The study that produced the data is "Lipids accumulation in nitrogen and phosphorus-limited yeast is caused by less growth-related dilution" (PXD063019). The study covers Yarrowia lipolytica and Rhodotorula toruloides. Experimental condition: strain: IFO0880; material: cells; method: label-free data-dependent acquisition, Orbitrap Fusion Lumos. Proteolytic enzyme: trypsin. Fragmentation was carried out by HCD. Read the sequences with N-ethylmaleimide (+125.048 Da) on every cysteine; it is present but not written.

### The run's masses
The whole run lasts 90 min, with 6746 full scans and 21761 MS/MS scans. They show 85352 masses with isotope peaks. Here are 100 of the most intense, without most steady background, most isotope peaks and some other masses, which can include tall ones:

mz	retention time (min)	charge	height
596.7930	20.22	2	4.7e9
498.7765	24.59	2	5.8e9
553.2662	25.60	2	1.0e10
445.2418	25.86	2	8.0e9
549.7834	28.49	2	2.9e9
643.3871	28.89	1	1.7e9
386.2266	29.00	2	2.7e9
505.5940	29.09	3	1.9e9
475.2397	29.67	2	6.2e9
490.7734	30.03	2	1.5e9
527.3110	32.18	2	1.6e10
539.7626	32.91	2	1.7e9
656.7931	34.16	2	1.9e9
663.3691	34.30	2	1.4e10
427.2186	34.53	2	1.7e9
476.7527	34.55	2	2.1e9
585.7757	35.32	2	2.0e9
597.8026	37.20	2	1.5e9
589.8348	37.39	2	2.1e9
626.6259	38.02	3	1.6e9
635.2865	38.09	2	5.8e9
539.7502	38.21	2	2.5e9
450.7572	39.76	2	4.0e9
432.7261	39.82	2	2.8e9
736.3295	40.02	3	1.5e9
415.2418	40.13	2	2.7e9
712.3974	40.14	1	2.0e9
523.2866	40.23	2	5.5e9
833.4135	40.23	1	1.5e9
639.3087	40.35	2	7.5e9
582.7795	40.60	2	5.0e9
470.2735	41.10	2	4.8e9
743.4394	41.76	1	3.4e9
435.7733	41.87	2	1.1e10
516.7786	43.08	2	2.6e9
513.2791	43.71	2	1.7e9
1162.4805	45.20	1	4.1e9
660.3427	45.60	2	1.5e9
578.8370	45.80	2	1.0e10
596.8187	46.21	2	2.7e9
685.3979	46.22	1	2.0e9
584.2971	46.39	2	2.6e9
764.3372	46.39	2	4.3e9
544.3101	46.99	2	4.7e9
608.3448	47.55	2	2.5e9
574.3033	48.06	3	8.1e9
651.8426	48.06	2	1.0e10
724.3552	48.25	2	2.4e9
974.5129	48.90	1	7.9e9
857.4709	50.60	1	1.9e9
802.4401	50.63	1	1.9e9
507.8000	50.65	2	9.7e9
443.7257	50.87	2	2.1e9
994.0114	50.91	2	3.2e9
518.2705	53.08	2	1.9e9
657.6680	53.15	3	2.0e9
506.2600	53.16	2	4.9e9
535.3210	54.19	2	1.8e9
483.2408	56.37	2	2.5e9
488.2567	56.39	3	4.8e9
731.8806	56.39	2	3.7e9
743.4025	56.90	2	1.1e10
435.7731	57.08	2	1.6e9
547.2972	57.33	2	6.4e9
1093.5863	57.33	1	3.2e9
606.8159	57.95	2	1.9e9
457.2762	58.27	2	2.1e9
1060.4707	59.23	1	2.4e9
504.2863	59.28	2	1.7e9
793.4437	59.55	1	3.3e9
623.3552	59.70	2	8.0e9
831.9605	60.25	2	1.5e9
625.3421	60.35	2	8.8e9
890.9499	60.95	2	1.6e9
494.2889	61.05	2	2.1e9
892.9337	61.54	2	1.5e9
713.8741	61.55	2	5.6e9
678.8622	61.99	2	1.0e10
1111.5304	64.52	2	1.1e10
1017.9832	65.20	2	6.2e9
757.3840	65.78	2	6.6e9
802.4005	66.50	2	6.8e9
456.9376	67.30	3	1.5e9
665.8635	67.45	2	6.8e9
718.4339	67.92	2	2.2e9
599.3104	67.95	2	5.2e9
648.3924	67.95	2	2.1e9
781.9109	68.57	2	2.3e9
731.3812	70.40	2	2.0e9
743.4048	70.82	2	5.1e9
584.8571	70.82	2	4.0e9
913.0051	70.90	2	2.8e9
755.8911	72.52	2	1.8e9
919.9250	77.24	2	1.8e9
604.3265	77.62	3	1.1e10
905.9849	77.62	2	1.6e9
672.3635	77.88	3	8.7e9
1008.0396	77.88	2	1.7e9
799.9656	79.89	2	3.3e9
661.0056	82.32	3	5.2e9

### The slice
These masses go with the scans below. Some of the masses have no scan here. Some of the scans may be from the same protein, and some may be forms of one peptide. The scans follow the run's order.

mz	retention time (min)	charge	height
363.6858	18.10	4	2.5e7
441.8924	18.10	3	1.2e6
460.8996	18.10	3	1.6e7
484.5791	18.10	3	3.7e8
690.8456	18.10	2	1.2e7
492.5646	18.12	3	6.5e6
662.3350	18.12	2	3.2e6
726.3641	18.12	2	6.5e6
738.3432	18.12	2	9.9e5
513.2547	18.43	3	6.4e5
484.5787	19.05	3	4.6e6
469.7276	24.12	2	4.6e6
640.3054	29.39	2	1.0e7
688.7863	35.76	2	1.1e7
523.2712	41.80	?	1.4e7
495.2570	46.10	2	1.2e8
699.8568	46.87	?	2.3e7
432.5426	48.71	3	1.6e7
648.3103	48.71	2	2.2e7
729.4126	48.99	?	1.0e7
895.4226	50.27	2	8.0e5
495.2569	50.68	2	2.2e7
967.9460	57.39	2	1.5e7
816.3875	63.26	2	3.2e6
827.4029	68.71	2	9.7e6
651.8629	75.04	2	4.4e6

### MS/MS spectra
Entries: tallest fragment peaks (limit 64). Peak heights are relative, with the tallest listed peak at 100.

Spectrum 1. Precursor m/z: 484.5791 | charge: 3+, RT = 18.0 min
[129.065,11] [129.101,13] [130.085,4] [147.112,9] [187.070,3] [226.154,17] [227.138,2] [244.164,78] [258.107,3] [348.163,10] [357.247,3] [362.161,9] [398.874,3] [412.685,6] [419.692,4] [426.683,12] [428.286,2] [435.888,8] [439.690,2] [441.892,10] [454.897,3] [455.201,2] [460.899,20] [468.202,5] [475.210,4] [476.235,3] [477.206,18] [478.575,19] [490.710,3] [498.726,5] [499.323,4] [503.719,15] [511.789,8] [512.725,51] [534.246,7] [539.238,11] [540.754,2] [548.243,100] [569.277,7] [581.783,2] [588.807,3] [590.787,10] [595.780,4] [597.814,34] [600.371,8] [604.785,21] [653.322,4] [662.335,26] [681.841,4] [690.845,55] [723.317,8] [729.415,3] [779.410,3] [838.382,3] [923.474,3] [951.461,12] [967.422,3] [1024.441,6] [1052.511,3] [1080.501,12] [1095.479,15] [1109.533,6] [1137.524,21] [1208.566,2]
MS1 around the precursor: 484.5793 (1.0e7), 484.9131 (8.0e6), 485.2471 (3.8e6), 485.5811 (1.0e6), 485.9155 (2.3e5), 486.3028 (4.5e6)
Putative IDs: {"AGEGDRHETAAIPK": "high"}
Assignments:
147.112 y1
244.164 y2
357.247 y3
428.286 y4
499.323 y5
600.371 y6
729.415 y7
511.789 y9^2
597.814 y11^2
662.335 y12^2
441.892 y12^3
690.845 y13^2
460.899 y13^3
129.065 b2
258.107 b3
723.317 b7
362.161 b7^2
426.683 b8^2
477.206 b9^2
1024.441 b10
512.725 b10^2
1095.479 b11
548.243 b11^2
1208.566 b12
604.785 b12^2
129.101 y1-18
130.085 y1-17
226.154 y2-18
227.138 y2-17
588.807 y11-18^2
681.841 y13-18^2
468.202 b9-18^2
503.719 b10-18^2
539.238 b11-18^2
595.780 b12-18^2
478.575 p-18^3
187.070 internal-GE

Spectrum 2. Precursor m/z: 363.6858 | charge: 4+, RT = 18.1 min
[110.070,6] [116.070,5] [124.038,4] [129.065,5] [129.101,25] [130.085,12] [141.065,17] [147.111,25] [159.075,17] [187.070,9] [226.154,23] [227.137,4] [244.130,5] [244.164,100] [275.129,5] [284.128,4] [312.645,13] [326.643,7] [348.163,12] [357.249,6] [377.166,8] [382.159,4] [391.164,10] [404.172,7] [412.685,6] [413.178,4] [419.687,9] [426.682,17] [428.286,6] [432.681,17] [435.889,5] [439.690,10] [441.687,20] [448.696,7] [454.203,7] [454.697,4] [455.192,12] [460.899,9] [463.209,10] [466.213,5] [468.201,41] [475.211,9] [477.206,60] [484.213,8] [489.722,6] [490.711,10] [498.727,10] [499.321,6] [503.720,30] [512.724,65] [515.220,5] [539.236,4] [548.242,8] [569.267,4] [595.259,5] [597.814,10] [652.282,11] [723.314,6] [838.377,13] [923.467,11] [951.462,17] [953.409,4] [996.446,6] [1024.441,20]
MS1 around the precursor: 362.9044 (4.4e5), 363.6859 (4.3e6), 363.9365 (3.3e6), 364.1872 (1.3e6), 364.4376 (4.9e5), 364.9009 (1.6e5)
The same neutral mass as scan 1, at another charge and at about the same time. The peaks in common include that scan's b11^2, y1, y2, y3, y4, y5, y11^2 and y13^3.
Putative IDs: {"AGEGDRHETAAIPK": "high"}
Assignments:
147.111 y1
244.164 y2
357.249 y3
428.286 y4
499.321 y5
597.814 y11^2
460.899 y13^3
129.065 b2
723.314 b7
426.682 b8^2
953.409 b9
477.206 b9^2
1024.441 b10
512.724 b10^2
548.242 b11^2
129.101 y1-18
130.085 y1-17
226.154 y2-18
227.137 y2-17
468.201 b9-18^2
503.720 b10-18^2
539.236 b11-18^2
996.446 a10
159.075 internal-GE-28
187.070 internal-GE
244.130 internal-TAA
466.213 internal-GDRH
110.070 imm H

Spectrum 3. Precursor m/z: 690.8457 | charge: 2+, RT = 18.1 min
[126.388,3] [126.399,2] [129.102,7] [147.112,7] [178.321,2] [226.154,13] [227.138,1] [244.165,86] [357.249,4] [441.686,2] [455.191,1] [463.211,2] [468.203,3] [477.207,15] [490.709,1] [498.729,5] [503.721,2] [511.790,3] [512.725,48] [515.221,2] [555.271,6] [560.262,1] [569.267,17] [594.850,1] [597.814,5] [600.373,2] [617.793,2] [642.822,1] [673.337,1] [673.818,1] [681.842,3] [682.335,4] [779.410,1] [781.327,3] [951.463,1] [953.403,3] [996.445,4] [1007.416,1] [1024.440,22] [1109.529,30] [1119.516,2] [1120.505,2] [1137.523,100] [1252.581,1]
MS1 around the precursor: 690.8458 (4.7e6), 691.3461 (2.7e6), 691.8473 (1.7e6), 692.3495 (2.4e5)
Compared with scan 2, this peptide measures about 71.04 Da lighter. The two peak together, so the shorter may have broken off the longer in the ion source. Shared peaks include that scan's y1, y2, y3 and y11^2. Moved by the same mass, divided by the ion's charge: scan 2's b9^2 to 441.686 (b8^2 here), b10 to 953.403 (b9 here), b10^2 to 477.207 (b9^2 here), b11^2 to 512.725 (b10^2 here).
Putative IDs: {"GEGDRHETAAIPK": "high"}
Assignments:
147.112 y1
244.165 y2
357.249 y3
600.373 y6
511.790 y9^2
597.814 y11^2
515.221 b5
781.327 b7
441.686 b8^2
953.403 b9
477.207 b9^2
1024.440 b10
512.725 b10^2
1137.523 b11
569.267 b11^2
617.793 b12^2
129.102 y1-18
226.154 y2-18
227.138 y2-17
468.203 b9-18^2
1007.416 b10-17
503.721 b10-18^2
1119.516 b11-18
1120.505 b11-17
560.262 b11-18^2
996.445 a10
1109.529 a11
681.842 p-18^2
682.335 p-17^2

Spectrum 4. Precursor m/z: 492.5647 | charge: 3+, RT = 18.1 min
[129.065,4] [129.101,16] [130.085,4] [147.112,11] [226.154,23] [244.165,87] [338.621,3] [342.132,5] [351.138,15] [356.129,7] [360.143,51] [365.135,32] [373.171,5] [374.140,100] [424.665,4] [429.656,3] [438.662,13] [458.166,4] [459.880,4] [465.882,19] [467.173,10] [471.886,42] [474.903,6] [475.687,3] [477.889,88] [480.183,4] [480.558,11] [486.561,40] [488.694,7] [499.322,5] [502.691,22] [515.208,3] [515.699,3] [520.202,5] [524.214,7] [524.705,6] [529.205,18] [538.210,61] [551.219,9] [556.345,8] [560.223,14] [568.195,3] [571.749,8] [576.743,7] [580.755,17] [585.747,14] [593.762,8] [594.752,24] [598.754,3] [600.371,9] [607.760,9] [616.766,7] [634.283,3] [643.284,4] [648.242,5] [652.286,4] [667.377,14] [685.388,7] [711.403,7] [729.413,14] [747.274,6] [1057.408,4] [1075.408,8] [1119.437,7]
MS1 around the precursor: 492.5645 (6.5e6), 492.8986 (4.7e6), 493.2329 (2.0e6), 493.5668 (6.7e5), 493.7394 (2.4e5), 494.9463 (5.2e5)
Against scan 1, this peptide measures about 23.96 Da heavier. Shared peaks include that scan's b2, y1, y2, y5, y6 and y7. Moved by the same mass, divided by the ion's charge: scan 1's b7 to 747.274, b7^2 to 374.140, b8^2 to 438.662, b10^2 to 524.705, b11 to 1119.437.
Putative IDs: {"AGEGDRHETAAIPK with an aluminium ion in place of three protons (+23.958 Da); the site is not settled": "fairly high"}
Assignments:
147.112 y1
244.165 y2
499.322 y5
600.371 y6
729.413 y7
129.065 b2
747.274 b7
374.140 b7^2
438.662 b8^2
524.705 b10^2
1119.437 b11
560.223 b11^2
616.766 b12^2
129.101 y1-18
130.085 y1-17
226.154 y2-18
711.403 y7-18
365.135 b7-18^2
429.656 b8-18^2
480.183 b9-18^2
515.699 b10-18^2
551.219 b11-18^2
607.760 b12-18^2
486.561 p-18^3
373.171 internal-ETAA

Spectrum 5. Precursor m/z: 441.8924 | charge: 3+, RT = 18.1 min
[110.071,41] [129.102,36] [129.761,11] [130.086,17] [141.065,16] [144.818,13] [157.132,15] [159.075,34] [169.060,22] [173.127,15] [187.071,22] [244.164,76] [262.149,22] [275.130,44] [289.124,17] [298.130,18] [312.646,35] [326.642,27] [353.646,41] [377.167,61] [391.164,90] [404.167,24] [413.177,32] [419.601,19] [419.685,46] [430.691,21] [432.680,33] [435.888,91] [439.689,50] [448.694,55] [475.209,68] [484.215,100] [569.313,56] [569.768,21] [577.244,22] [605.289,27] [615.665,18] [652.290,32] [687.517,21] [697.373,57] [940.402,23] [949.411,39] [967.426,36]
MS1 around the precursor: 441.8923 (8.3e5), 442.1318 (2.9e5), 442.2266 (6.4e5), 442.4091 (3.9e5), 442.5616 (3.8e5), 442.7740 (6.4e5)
Relative to scan 3, this peptide measures about 57.02 Da lighter. The two peak together, so the shorter may have broken off the longer in the ion source. Recurring here: that scan's y2. Shifted by that mass, divided by the ion's charge: that scan's b8^2 to 413.177 (b7^2 here), b9^2 to 448.694 (b8^2 here), b10 to 967.426 (b9 here), b10^2 to 484.215 (b9^2 here), y11^2 to 569.313 (y10^2 here).
Putative IDs: {"EGDRHETAAIPK": "high"}
Assignments:
244.164 y2
569.313 y10^2
187.071 b2
298.130 b5^2
413.177 b7^2
448.694 b8^2
967.426 b9
484.215 b9^2
129.102 y1-18
130.086 y1-17
169.060 b2-18
577.244 b5-18
289.124 b5-18^2
353.646 b6-18^2
404.167 b7-18^2
439.689 b8-18^2
949.411 b9-18
475.209 b9-18^2
159.075 a2
435.888 p-18^3
110.071 imm H

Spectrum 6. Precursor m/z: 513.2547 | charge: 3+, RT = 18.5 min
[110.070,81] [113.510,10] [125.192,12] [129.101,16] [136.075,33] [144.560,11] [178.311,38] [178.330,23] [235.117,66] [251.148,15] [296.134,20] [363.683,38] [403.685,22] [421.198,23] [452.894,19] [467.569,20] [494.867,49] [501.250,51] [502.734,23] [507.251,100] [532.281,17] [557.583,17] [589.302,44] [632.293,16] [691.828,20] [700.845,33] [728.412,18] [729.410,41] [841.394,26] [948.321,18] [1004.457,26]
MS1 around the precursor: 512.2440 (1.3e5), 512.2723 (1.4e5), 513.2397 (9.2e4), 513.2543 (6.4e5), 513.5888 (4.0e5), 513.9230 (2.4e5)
Putative IDs: {"HPTVVYN(deam)HGNAATR": "high"}
Assignments:
532.281 y5
589.302 y6
363.683 y7^2
841.394 y8
421.198 y8^2
1004.457 y9
700.845 y13^2
467.569 y13^3
235.117 b2
507.251 p-18^3
110.070 imm H
136.075 imm Y

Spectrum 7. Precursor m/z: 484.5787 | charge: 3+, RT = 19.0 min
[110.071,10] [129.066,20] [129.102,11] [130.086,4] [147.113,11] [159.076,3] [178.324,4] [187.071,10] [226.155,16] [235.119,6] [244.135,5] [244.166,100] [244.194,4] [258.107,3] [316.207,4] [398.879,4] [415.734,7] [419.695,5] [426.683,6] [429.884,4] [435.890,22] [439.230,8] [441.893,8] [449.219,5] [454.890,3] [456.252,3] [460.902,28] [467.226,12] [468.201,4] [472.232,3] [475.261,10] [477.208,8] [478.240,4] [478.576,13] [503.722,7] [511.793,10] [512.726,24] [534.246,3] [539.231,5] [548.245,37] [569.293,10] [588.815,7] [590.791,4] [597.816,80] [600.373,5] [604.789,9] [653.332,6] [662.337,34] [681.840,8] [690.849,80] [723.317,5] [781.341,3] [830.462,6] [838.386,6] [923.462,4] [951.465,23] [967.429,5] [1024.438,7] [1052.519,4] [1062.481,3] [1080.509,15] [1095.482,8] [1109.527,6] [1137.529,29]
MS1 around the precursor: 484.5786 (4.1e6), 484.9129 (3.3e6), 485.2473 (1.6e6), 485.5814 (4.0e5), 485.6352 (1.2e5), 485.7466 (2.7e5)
The same neutral mass as scan 2, in a different charge state. Shared peaks include scan 2's b9^2, b10, b10^2, b11^2, y1, y2, y11^2 and y13^3.
Putative IDs: {"AGEGDRHETAAIPK": "high"}
Assignments:
147.113 y1
244.166 y2
600.373 y6
511.793 y9^2
597.816 y11^2
398.879 y11^3
662.337 y12^2
441.893 y12^3
690.849 y13^2
460.902 y13^3
129.066 b2
258.107 b3
723.317 b7
426.683 b8^2
477.208 b9^2
1024.438 b10
512.726 b10^2
1095.482 b11
548.245 b11^2
604.789 b12^2
129.102 y1-18
130.086 y1-17
226.155 y2-18
588.815 y11-18^2
653.332 y12-18^2
681.840 y13-18^2
468.201 b9-18^2
503.722 b10-18^2
478.576 p-18^3
159.076 internal-GE-28
187.071 internal-GE
110.071 imm H

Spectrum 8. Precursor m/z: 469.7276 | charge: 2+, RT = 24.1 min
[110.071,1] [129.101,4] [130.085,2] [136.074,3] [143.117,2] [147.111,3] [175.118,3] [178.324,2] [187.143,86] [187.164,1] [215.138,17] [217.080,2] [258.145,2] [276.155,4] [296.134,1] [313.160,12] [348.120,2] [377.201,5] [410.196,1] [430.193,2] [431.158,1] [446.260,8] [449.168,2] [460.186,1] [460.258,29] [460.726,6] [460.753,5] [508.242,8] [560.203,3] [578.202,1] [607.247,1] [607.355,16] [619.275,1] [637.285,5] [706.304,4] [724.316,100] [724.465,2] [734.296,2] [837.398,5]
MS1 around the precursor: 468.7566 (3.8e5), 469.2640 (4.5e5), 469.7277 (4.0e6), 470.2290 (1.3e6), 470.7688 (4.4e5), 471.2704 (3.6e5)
Putative IDs: {"TLSEMTEK": "high"}
Assignments:
147.111 y1
276.155 y2
377.201 y3
508.242 y4
637.285 y5
724.316 y6
837.398 y7
215.138 b2
129.101 y1-18
130.085 y1-17
258.145 y2-18
619.275 y5-18
706.304 y6-18
410.196 y7-18^2
187.143 a2
460.726 p-18^2
217.080 internal-SE
348.120 internal-SEM
449.168 internal-SEMT

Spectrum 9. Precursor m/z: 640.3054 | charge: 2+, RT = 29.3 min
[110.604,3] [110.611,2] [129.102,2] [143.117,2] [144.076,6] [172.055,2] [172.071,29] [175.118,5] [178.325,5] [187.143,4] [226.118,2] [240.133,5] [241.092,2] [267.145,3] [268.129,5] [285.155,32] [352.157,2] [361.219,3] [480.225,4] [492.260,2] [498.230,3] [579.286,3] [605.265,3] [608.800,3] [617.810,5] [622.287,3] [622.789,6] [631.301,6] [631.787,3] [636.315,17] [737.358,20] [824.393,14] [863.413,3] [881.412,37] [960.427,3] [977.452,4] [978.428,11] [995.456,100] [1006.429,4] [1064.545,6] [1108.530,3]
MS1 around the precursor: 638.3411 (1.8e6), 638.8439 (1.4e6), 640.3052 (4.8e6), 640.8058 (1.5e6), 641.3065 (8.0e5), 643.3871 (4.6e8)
Putative IDs: {"NGINGSTGSMSVR": "high"}
Assignments:
175.118 y1
361.219 y3
492.260 y4
579.286 y5
636.315 y6
737.358 y7
824.393 y8
881.412 y9
995.456 y10
498.230 y10^2
1108.530 y11
172.071 b2
285.155 b3
1006.429 b11
863.413 y9-18
977.452 y10-18
978.428 y10-17
267.145 b3-18
268.129 b3-17
144.076 a2
631.301 p-18^2
631.787 p-17^2

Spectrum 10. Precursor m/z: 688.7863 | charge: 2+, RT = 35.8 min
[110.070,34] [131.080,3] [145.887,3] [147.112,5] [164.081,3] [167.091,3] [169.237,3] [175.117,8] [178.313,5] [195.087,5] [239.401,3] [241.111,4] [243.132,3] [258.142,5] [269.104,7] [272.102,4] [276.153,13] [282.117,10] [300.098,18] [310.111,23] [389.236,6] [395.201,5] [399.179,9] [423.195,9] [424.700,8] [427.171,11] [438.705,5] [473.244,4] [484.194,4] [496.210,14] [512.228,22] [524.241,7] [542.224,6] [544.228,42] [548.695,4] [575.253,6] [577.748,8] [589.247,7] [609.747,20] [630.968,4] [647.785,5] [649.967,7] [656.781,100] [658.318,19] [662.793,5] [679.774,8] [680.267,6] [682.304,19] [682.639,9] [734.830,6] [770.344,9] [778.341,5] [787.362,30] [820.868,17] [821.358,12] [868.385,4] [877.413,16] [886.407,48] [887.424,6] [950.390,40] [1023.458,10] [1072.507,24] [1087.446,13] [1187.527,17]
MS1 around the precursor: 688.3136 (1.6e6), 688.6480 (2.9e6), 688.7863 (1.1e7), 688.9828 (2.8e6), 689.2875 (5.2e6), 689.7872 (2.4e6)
Putative IDs: no peptide assigned

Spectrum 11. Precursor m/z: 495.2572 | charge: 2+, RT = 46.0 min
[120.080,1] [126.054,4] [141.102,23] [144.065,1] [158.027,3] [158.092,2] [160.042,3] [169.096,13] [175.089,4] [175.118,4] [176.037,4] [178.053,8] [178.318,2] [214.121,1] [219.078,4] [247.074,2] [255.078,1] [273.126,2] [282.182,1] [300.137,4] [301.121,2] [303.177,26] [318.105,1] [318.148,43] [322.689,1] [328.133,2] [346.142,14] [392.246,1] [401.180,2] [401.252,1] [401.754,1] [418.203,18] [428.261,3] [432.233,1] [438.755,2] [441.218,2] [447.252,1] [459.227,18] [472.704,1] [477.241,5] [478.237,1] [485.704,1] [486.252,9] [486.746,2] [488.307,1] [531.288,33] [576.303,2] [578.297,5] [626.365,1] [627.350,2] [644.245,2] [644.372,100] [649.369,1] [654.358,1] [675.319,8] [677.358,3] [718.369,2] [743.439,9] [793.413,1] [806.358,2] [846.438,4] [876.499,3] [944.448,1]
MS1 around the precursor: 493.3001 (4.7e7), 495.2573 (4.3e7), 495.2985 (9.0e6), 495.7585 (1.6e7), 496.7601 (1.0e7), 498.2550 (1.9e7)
Putative IDs: {"DMVIVEQR": "high"}
Assignments:
175.118 y1
303.177 y2
531.288 y4
644.372 y5
322.689 y5^2
743.439 y6
247.074 b2
346.142 b3
459.227 b4
158.092 y1-17
626.365 y5-18
627.350 y5-17
328.133 b3-18
441.218 b4-18
219.078 a2
318.148 a3
486.252 p-18^2
486.746 p-17^2

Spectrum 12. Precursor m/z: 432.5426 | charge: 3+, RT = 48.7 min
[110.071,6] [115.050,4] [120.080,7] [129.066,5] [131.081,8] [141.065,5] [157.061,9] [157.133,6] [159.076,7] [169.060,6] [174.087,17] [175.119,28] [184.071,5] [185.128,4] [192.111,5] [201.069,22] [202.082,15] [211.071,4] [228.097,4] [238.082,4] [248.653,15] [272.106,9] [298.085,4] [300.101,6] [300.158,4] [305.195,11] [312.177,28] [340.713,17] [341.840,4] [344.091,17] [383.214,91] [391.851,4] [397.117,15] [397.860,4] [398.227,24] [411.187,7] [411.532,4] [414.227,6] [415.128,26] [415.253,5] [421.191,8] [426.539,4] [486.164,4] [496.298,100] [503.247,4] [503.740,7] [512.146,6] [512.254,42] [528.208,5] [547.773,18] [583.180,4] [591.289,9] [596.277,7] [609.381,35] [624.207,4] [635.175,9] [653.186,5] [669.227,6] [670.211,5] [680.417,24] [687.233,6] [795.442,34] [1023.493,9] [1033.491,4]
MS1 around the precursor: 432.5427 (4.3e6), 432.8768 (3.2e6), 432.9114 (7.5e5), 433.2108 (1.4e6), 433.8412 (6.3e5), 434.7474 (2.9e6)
Putative IDs: {"NSACDALLAHR": "high"}
Assignments:
175.119 y1
312.177 y2
383.214 y3
192.111 y3^2
496.298 y4
248.653 y4^2
609.381 y5
305.195 y5^2
680.417 y6
340.713 y6^2
795.442 y7
398.227 y7^2
1023.493 y8
512.254 y8^2
341.840 y8^3
547.773 y9^2
591.289 y10^2
202.082 b2
687.233 b6
503.247 y8-18^2
503.740 y8-17^2
184.071 b2-18
669.227 b6-18
670.211 b6-17
174.087 a2
426.539 p-18^3
131.081 internal-SA-28
141.065 internal-SA-18
157.133 internal-AL-28
159.076 internal-SA
185.128 internal-AL
272.106 internal-AC-28
300.101 internal-AC
344.091 internal-CD
415.128 internal-ACD
486.164 internal-ACDA
528.208 internal-CDAL
110.071 imm H

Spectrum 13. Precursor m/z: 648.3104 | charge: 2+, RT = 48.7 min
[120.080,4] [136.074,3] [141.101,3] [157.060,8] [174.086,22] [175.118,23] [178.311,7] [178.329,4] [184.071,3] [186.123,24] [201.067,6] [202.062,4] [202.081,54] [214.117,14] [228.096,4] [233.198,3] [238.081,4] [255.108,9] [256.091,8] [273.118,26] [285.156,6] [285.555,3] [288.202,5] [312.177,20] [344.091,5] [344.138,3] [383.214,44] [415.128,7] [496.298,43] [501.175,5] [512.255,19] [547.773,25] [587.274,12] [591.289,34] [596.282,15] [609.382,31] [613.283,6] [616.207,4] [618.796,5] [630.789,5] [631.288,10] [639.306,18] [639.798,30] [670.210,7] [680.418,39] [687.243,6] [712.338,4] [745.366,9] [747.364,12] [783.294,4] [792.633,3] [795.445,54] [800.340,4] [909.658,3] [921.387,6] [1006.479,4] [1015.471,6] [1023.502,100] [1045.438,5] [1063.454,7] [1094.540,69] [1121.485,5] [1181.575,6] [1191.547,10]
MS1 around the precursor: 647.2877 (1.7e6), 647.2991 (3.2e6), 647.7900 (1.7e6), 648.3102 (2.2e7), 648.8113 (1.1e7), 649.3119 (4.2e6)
The same neutral mass as scan 12, in a different charge state and at about the same time. Recurring here: that scan's y4, y5, y6, y7, y8, y8^2, y9^2 and y10^2.
Putative IDs: {"NSACDALLAHR": "high"}
Assignments:
175.118 y1
312.177 y2
383.214 y3
496.298 y4
609.382 y5
680.418 y6
795.445 y7
1023.502 y8
512.255 y8^2
1094.540 y9
547.773 y9^2
1181.575 y10
591.289 y10^2
202.081 b2
273.118 b3
501.175 b4
616.207 b5
687.243 b6
1006.479 y8-17
184.071 b2-18
255.108 b3-18
256.091 b3-17
670.210 b6-17
783.294 b7-17
174.086 a2
639.306 p-18^2
639.798 p-17^2
344.091 internal-CD
415.128 internal-ACD

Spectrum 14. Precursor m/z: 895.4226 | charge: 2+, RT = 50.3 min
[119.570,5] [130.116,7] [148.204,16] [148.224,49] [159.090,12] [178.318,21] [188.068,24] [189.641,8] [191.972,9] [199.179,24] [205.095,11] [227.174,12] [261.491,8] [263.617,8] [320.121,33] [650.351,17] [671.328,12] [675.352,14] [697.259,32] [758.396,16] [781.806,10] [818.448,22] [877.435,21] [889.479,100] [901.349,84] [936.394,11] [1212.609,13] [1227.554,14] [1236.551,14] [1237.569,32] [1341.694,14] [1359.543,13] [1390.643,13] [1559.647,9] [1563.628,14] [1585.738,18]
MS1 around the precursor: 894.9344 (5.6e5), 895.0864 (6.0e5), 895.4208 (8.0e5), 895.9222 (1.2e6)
Putative IDs: {"IITQGHPAAPPEEEDW": "fairly high"}
Assignments:
205.095 y1
320.121 y2
901.349 y7
227.174 b2
650.351 b6
818.448 b8
889.479 b9
1212.609 b12
671.328 b13^2
1585.738 b15
199.179 a2
697.259 internal-PPEEED
159.090 imm W

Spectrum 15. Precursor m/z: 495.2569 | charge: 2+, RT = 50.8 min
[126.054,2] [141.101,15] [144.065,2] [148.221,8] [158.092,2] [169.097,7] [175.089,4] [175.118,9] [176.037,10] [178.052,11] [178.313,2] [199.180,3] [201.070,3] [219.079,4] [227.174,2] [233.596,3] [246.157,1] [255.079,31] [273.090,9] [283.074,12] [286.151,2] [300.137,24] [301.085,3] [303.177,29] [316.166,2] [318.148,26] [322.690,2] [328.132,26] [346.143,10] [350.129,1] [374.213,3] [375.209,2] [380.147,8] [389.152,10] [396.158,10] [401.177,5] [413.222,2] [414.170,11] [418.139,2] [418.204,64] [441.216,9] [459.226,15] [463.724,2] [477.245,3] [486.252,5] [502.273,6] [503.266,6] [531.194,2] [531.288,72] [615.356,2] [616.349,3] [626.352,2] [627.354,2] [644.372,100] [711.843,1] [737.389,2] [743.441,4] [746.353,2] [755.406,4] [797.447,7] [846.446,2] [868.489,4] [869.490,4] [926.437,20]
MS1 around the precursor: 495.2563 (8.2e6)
Same precursor as scan 11, but 5 min later. The peaks in common include scan 11's b3, b4, y1, y2, y4, y5, y5^2 and y6.
Putative IDs: {"DMVIVEQR": "high"}
Assignments:
175.118 y1
303.177 y2
531.288 y4
644.372 y5
322.690 y5^2
743.441 y6
346.143 b3
459.226 b4
158.092 y1-17
286.151 y2-17
328.132 b3-18
441.216 b4-18
219.079 a2
318.148 a3
486.252 p-18^2

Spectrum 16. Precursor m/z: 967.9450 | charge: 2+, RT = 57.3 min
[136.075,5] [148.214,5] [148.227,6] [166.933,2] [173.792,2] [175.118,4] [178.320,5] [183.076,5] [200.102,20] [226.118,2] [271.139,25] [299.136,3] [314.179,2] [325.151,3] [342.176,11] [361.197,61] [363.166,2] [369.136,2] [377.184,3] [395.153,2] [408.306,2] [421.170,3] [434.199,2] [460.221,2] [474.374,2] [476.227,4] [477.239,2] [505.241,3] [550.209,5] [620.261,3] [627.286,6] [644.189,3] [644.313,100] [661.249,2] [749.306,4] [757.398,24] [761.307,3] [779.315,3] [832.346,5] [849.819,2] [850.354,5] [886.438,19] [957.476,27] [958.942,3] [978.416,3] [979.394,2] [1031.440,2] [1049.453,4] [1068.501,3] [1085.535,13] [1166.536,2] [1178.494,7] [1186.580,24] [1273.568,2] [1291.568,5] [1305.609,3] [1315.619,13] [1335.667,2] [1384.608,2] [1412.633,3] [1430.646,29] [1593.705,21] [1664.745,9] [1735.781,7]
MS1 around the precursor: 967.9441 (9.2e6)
Putative IDs: {"AQAAYDETQAEIPADWR": "high"}
Assignments:
175.118 y1
361.197 y2
476.227 y3
644.313 y5
757.398 y6
886.438 y7
957.476 y8
1085.535 y9
1186.580 y10
1315.619 y11
1430.646 y12
1593.705 y13
1664.745 y14
1735.781 y15
200.102 b2
271.139 b3
342.176 b4
505.241 b5
620.261 b6
749.306 b7
850.354 b8
978.416 b9
1049.453 b10
1178.494 b11
1291.568 b12
627.286 y5-17
1068.501 y9-17
1412.633 y12-18
183.076 b2-17
325.151 b4-17
832.346 b8-18
1031.440 b10-18
1273.568 b12-18
314.179 a4
958.942 p-18^2
421.170 internal-AAYD
434.199 internal-QAAY
136.075 imm Y

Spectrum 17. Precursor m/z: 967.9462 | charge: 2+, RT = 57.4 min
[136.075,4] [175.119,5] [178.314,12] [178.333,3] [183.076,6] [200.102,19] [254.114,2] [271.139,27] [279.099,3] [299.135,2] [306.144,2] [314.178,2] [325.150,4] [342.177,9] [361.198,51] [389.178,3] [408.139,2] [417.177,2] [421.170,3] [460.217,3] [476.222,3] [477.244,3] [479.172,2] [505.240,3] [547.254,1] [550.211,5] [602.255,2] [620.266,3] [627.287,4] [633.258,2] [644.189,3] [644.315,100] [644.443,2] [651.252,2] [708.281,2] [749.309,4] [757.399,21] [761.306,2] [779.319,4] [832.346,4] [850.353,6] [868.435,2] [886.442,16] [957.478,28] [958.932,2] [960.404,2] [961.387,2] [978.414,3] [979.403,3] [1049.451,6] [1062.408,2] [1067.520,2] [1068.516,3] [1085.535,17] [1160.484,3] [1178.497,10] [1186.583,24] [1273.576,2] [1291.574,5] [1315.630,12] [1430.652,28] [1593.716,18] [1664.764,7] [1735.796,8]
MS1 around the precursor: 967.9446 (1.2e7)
Same precursor as scan 16 and at about the same time. The peaks in common include scan 16's y8, y9, y10, y11, y12, y13, y14 and y15.
Putative IDs: {"AQAAYDETQAEIPADWR": "high"}
Assignments:
175.119 y1
361.198 y2
476.222 y3
644.315 y5
757.399 y6
886.442 y7
957.478 y8
1085.535 y9
1186.583 y10
1315.630 y11
1430.652 y12
1593.716 y13
1664.764 y14
1735.796 y15
200.102 b2
271.139 b3
342.177 b4
505.240 b5
620.266 b6
749.309 b7
850.353 b8
978.414 b9
1049.451 b10
1178.497 b11
1291.574 b12
627.287 y5-17
868.435 y7-18
1067.520 y9-18
1068.516 y9-17
183.076 b2-17
254.114 b3-17
325.150 b4-17
602.255 b6-18
832.346 b8-18
960.404 b9-18
961.387 b9-17
1160.484 b11-18
1273.576 b12-18
477.244 a5
279.099 internal-YD
306.144 internal-AAY
408.139 internal-YDE
421.170 internal-AAYD
136.075 imm Y

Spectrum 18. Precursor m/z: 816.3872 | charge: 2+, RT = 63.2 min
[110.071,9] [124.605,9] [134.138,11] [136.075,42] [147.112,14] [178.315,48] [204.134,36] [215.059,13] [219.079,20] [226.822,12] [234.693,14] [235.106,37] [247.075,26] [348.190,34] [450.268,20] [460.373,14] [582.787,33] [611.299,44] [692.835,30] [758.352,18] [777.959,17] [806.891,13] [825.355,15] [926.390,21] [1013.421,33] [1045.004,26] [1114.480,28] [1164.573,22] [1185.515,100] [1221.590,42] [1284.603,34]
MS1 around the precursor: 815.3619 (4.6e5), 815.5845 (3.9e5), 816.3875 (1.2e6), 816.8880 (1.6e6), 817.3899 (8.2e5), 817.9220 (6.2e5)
Putative IDs: {"YALVATSTDYDAWR": "high"}
Assignments:
825.355 y6
926.390 y7
1013.421 y8
1114.480 y9
1185.515 y10
1284.603 y11
235.106 b2
348.190 b3
136.075 imm Y

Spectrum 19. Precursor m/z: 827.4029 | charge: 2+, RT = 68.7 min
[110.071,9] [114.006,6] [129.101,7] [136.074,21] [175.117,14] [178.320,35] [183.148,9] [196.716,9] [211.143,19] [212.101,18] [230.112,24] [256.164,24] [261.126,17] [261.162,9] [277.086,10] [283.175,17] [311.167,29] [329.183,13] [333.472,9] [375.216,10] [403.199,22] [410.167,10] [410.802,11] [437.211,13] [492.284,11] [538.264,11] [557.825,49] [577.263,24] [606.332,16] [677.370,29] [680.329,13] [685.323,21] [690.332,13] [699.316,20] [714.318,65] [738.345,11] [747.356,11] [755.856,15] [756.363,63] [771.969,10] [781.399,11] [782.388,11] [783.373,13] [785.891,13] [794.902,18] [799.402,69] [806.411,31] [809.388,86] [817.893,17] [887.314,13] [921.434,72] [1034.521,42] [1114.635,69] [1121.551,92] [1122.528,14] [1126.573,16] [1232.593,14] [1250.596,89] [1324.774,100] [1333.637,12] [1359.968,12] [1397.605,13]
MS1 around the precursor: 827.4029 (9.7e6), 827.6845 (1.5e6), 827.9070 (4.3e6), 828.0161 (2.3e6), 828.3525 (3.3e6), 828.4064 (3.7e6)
Putative IDs: {"AALM(ox)ESLDEANGFLR as its M+1 isotope": "high"}
Assignments:
175.117 y1
492.284 y4
606.332 y5
677.370 y6
806.411 y7
921.434 y8
1034.521 y9
1121.551 y10
1250.596 y11
699.316 y12^2
755.856 y13^2
256.164 b3
403.199 b4
1232.593 y11-18
1333.637 y12-64
747.356 y13-17^2
794.902 p-64^2
817.893 p-18^2
756.363 y13^2 M+1

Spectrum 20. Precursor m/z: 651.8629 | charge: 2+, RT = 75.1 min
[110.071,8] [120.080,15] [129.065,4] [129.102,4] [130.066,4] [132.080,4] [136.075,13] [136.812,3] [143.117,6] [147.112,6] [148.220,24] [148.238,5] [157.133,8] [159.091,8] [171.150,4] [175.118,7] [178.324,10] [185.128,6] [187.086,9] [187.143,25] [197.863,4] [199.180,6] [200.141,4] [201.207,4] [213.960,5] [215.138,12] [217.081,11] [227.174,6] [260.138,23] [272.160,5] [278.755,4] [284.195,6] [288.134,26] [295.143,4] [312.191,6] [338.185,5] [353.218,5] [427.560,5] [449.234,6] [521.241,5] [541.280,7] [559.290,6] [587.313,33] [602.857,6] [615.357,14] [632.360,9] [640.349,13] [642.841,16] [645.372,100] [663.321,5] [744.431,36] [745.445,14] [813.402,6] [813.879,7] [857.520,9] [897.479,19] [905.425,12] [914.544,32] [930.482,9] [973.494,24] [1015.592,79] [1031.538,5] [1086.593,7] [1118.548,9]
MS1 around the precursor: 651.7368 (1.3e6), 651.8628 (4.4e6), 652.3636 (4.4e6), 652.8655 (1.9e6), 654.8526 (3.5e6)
Putative IDs: {"TWTGLVPPIYR": "high"}
Assignments:
175.118 y1
338.185 y2
645.372 y5
744.431 y6
857.520 y7
914.544 y8
1015.592 y9
288.134 b2
559.290 b5
541.280 b5-18
640.349 b6-18
260.138 a2
272.160 internal-TGL
136.075 imm Y
159.091 imm W

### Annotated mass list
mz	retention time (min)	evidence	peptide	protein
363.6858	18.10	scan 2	AGEGDRHETAAIPK	BY PROTMAP: gi|342321539|gb|EGU13472.1| GTP binding protein 4 [Rhodotorula glutinis ATCC 204091] (A0A0K3CHX8)
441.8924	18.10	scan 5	EGDRHETAAIPK	BY PROTMAP: gi|342321539|gb|EGU13472.1| GTP binding protein 4 [Rhodotorula glutinis ATCC 204091] (A0A0K3CHX8)
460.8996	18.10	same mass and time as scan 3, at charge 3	GEGDRHETAAIPK	BY PROTMAP: gi|342321539|gb|EGU13472.1| GTP binding protein 4 [Rhodotorula glutinis ATCC 204091] (A0A0K3CHX8)
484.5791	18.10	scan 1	AGEGDRHETAAIPK	BY PROTMAP: gi|342321539|gb|EGU13472.1| GTP binding protein 4 [Rhodotorula glutinis ATCC 204091] (A0A0K3CHX8)
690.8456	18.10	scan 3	GEGDRHETAAIPK	BY PROTMAP: gi|342321539|gb|EGU13472.1| GTP binding protein 4 [Rhodotorula glutinis ATCC 204091] (A0A0K3CHX8)
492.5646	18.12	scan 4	AGEGDRHETAAIPK and an aluminium ion in place of three protons (+23.958 Da), position not fixed by the fragments	BY PROTMAP: gi|342321539|gb|EGU13472.1| GTP binding protein 4 [Rhodotorula glutinis ATCC 204091] (A0A0K3CHX8)
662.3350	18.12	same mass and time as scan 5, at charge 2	EGDRHETAAIPK	BY PROTMAP: gi|342321539|gb|EGU13472.1| GTP binding protein 4 [Rhodotorula glutinis ATCC 204091] (A0A0K3CHX8)
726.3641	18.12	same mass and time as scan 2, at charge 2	AGEGDRHETAAIPK	BY PROTMAP: gi|342321539|gb|EGU13472.1| GTP binding protein 4 [Rhodotorula glutinis ATCC 204091] (A0A0K3CHX8)
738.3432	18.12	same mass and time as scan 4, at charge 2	AGEGDRHETAAIPK + an aluminium ion in place of three protons (+23.958 Da) (site open)	BY PROTMAP: gi|342321539|gb|EGU13472.1| GTP binding protein 4 [Rhodotorula glutinis ATCC 204091] (A0A0K3CHX8)
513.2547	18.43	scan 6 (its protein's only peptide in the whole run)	HPTVVYN(deam)HGNAATR	Abhydrolase domain-containing protein 12 (A0A511KHC6) (rests on one peptide)
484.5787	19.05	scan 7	AGEGDRHETAAIPK	BY PROTMAP: gi|342321539|gb|EGU13472.1| GTP binding protein 4 [Rhodotorula glutinis ATCC 204091] (A0A0K3CHX8)
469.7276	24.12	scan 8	TLSEMTEK	BY PROTMAP: gi|342321539|gb|EGU13472.1| GTP binding protein 4 [Rhodotorula glutinis ATCC 204091] (A0A0K3CHX8)
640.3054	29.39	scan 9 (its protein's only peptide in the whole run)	NGINGSTGSMSVR	Leucine carboxyl methyltransferase 1 (A0A2T0A8V0) (rests on one peptide)
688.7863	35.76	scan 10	unknown	-
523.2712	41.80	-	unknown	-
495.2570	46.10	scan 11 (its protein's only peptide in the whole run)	DMVIVEQR	POL2 (rests on one peptide)
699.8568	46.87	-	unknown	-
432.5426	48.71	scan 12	NSACDALLAHR	BY PROTMAP: gi|342321539|gb|EGU13472.1| GTP binding protein 4 [Rhodotorula glutinis ATCC 204091] (A0A0K3CHX8)
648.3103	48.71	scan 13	NSACDALLAHR	BY PROTMAP: gi|342321539|gb|EGU13472.1| GTP binding protein 4 [Rhodotorula glutinis ATCC 204091] (A0A0K3CHX8)
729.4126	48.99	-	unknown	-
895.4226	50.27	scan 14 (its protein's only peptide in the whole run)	IITQGHPAAPPEEEDW	a variant or close relative of BY PROTMAP: gi|342320357|gb|EGU12298.1| Proteophosphoglycan 5 [Rhodotorula glutinis ATCC 204091] (A0A0K3CPJ8) (rests on one peptide)
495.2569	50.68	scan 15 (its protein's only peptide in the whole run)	DMVIVEQR	POL2 (rests on one peptide)
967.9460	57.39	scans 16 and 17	AQAAYDETQAEIPADWR	FGENESH: predicted gene_16.17 protein (A0A0K3CRK1)
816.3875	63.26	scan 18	YALVATSTDYDAWR	S-methyl-5'-thioadenosine phosphorylase (A0A2T0AH34)
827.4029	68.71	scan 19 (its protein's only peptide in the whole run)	AALM(ox)ESLDEANGFLR as its M+1 isotope	BY PROTMAP: gi|342320357|gb|EGU12298.1| Proteophosphoglycan 5 [Rhodotorula glutinis ATCC 204091] (A0A0K3CPJ8) (rests on one peptide)
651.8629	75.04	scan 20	TWTGLVPPIYR	FGENESH: predicted gene_16.17 protein (A0A0K3CRK1)

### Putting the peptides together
- Scans 1, 2, 3, 4, 5, 7, 8, 12 and 13: 5 peptides of BY PROTMAP: gi|342321539|gb|EGU13472.1| GTP binding protein 4 [Rhodotorula glutinis ATCC 204091] (FGENESH: predicted gene_8.279, A0A0K3CHX8). These scans cover residues 334-344, 520-527 and 642-655 of its 1007 residues.
- Scans 14 and 19: 2 peptides of BY PROTMAP: gi|342320357|gb|EGU12298.1| Proteophosphoglycan 5 [Rhodotorula glutinis ATCC 204091] (FGENESH: predicted gene_18.66, A0A0K3CPJ8) or of its close relatives.
- Scans 16, 17 and 20: 2 peptides of FGENESH: predicted gene_16.17 protein (FGENESH: predicted gene_16.17, A0A0K3CRK1). These scans cover residues 12-28 and 1328-1338 of its 1547 residues.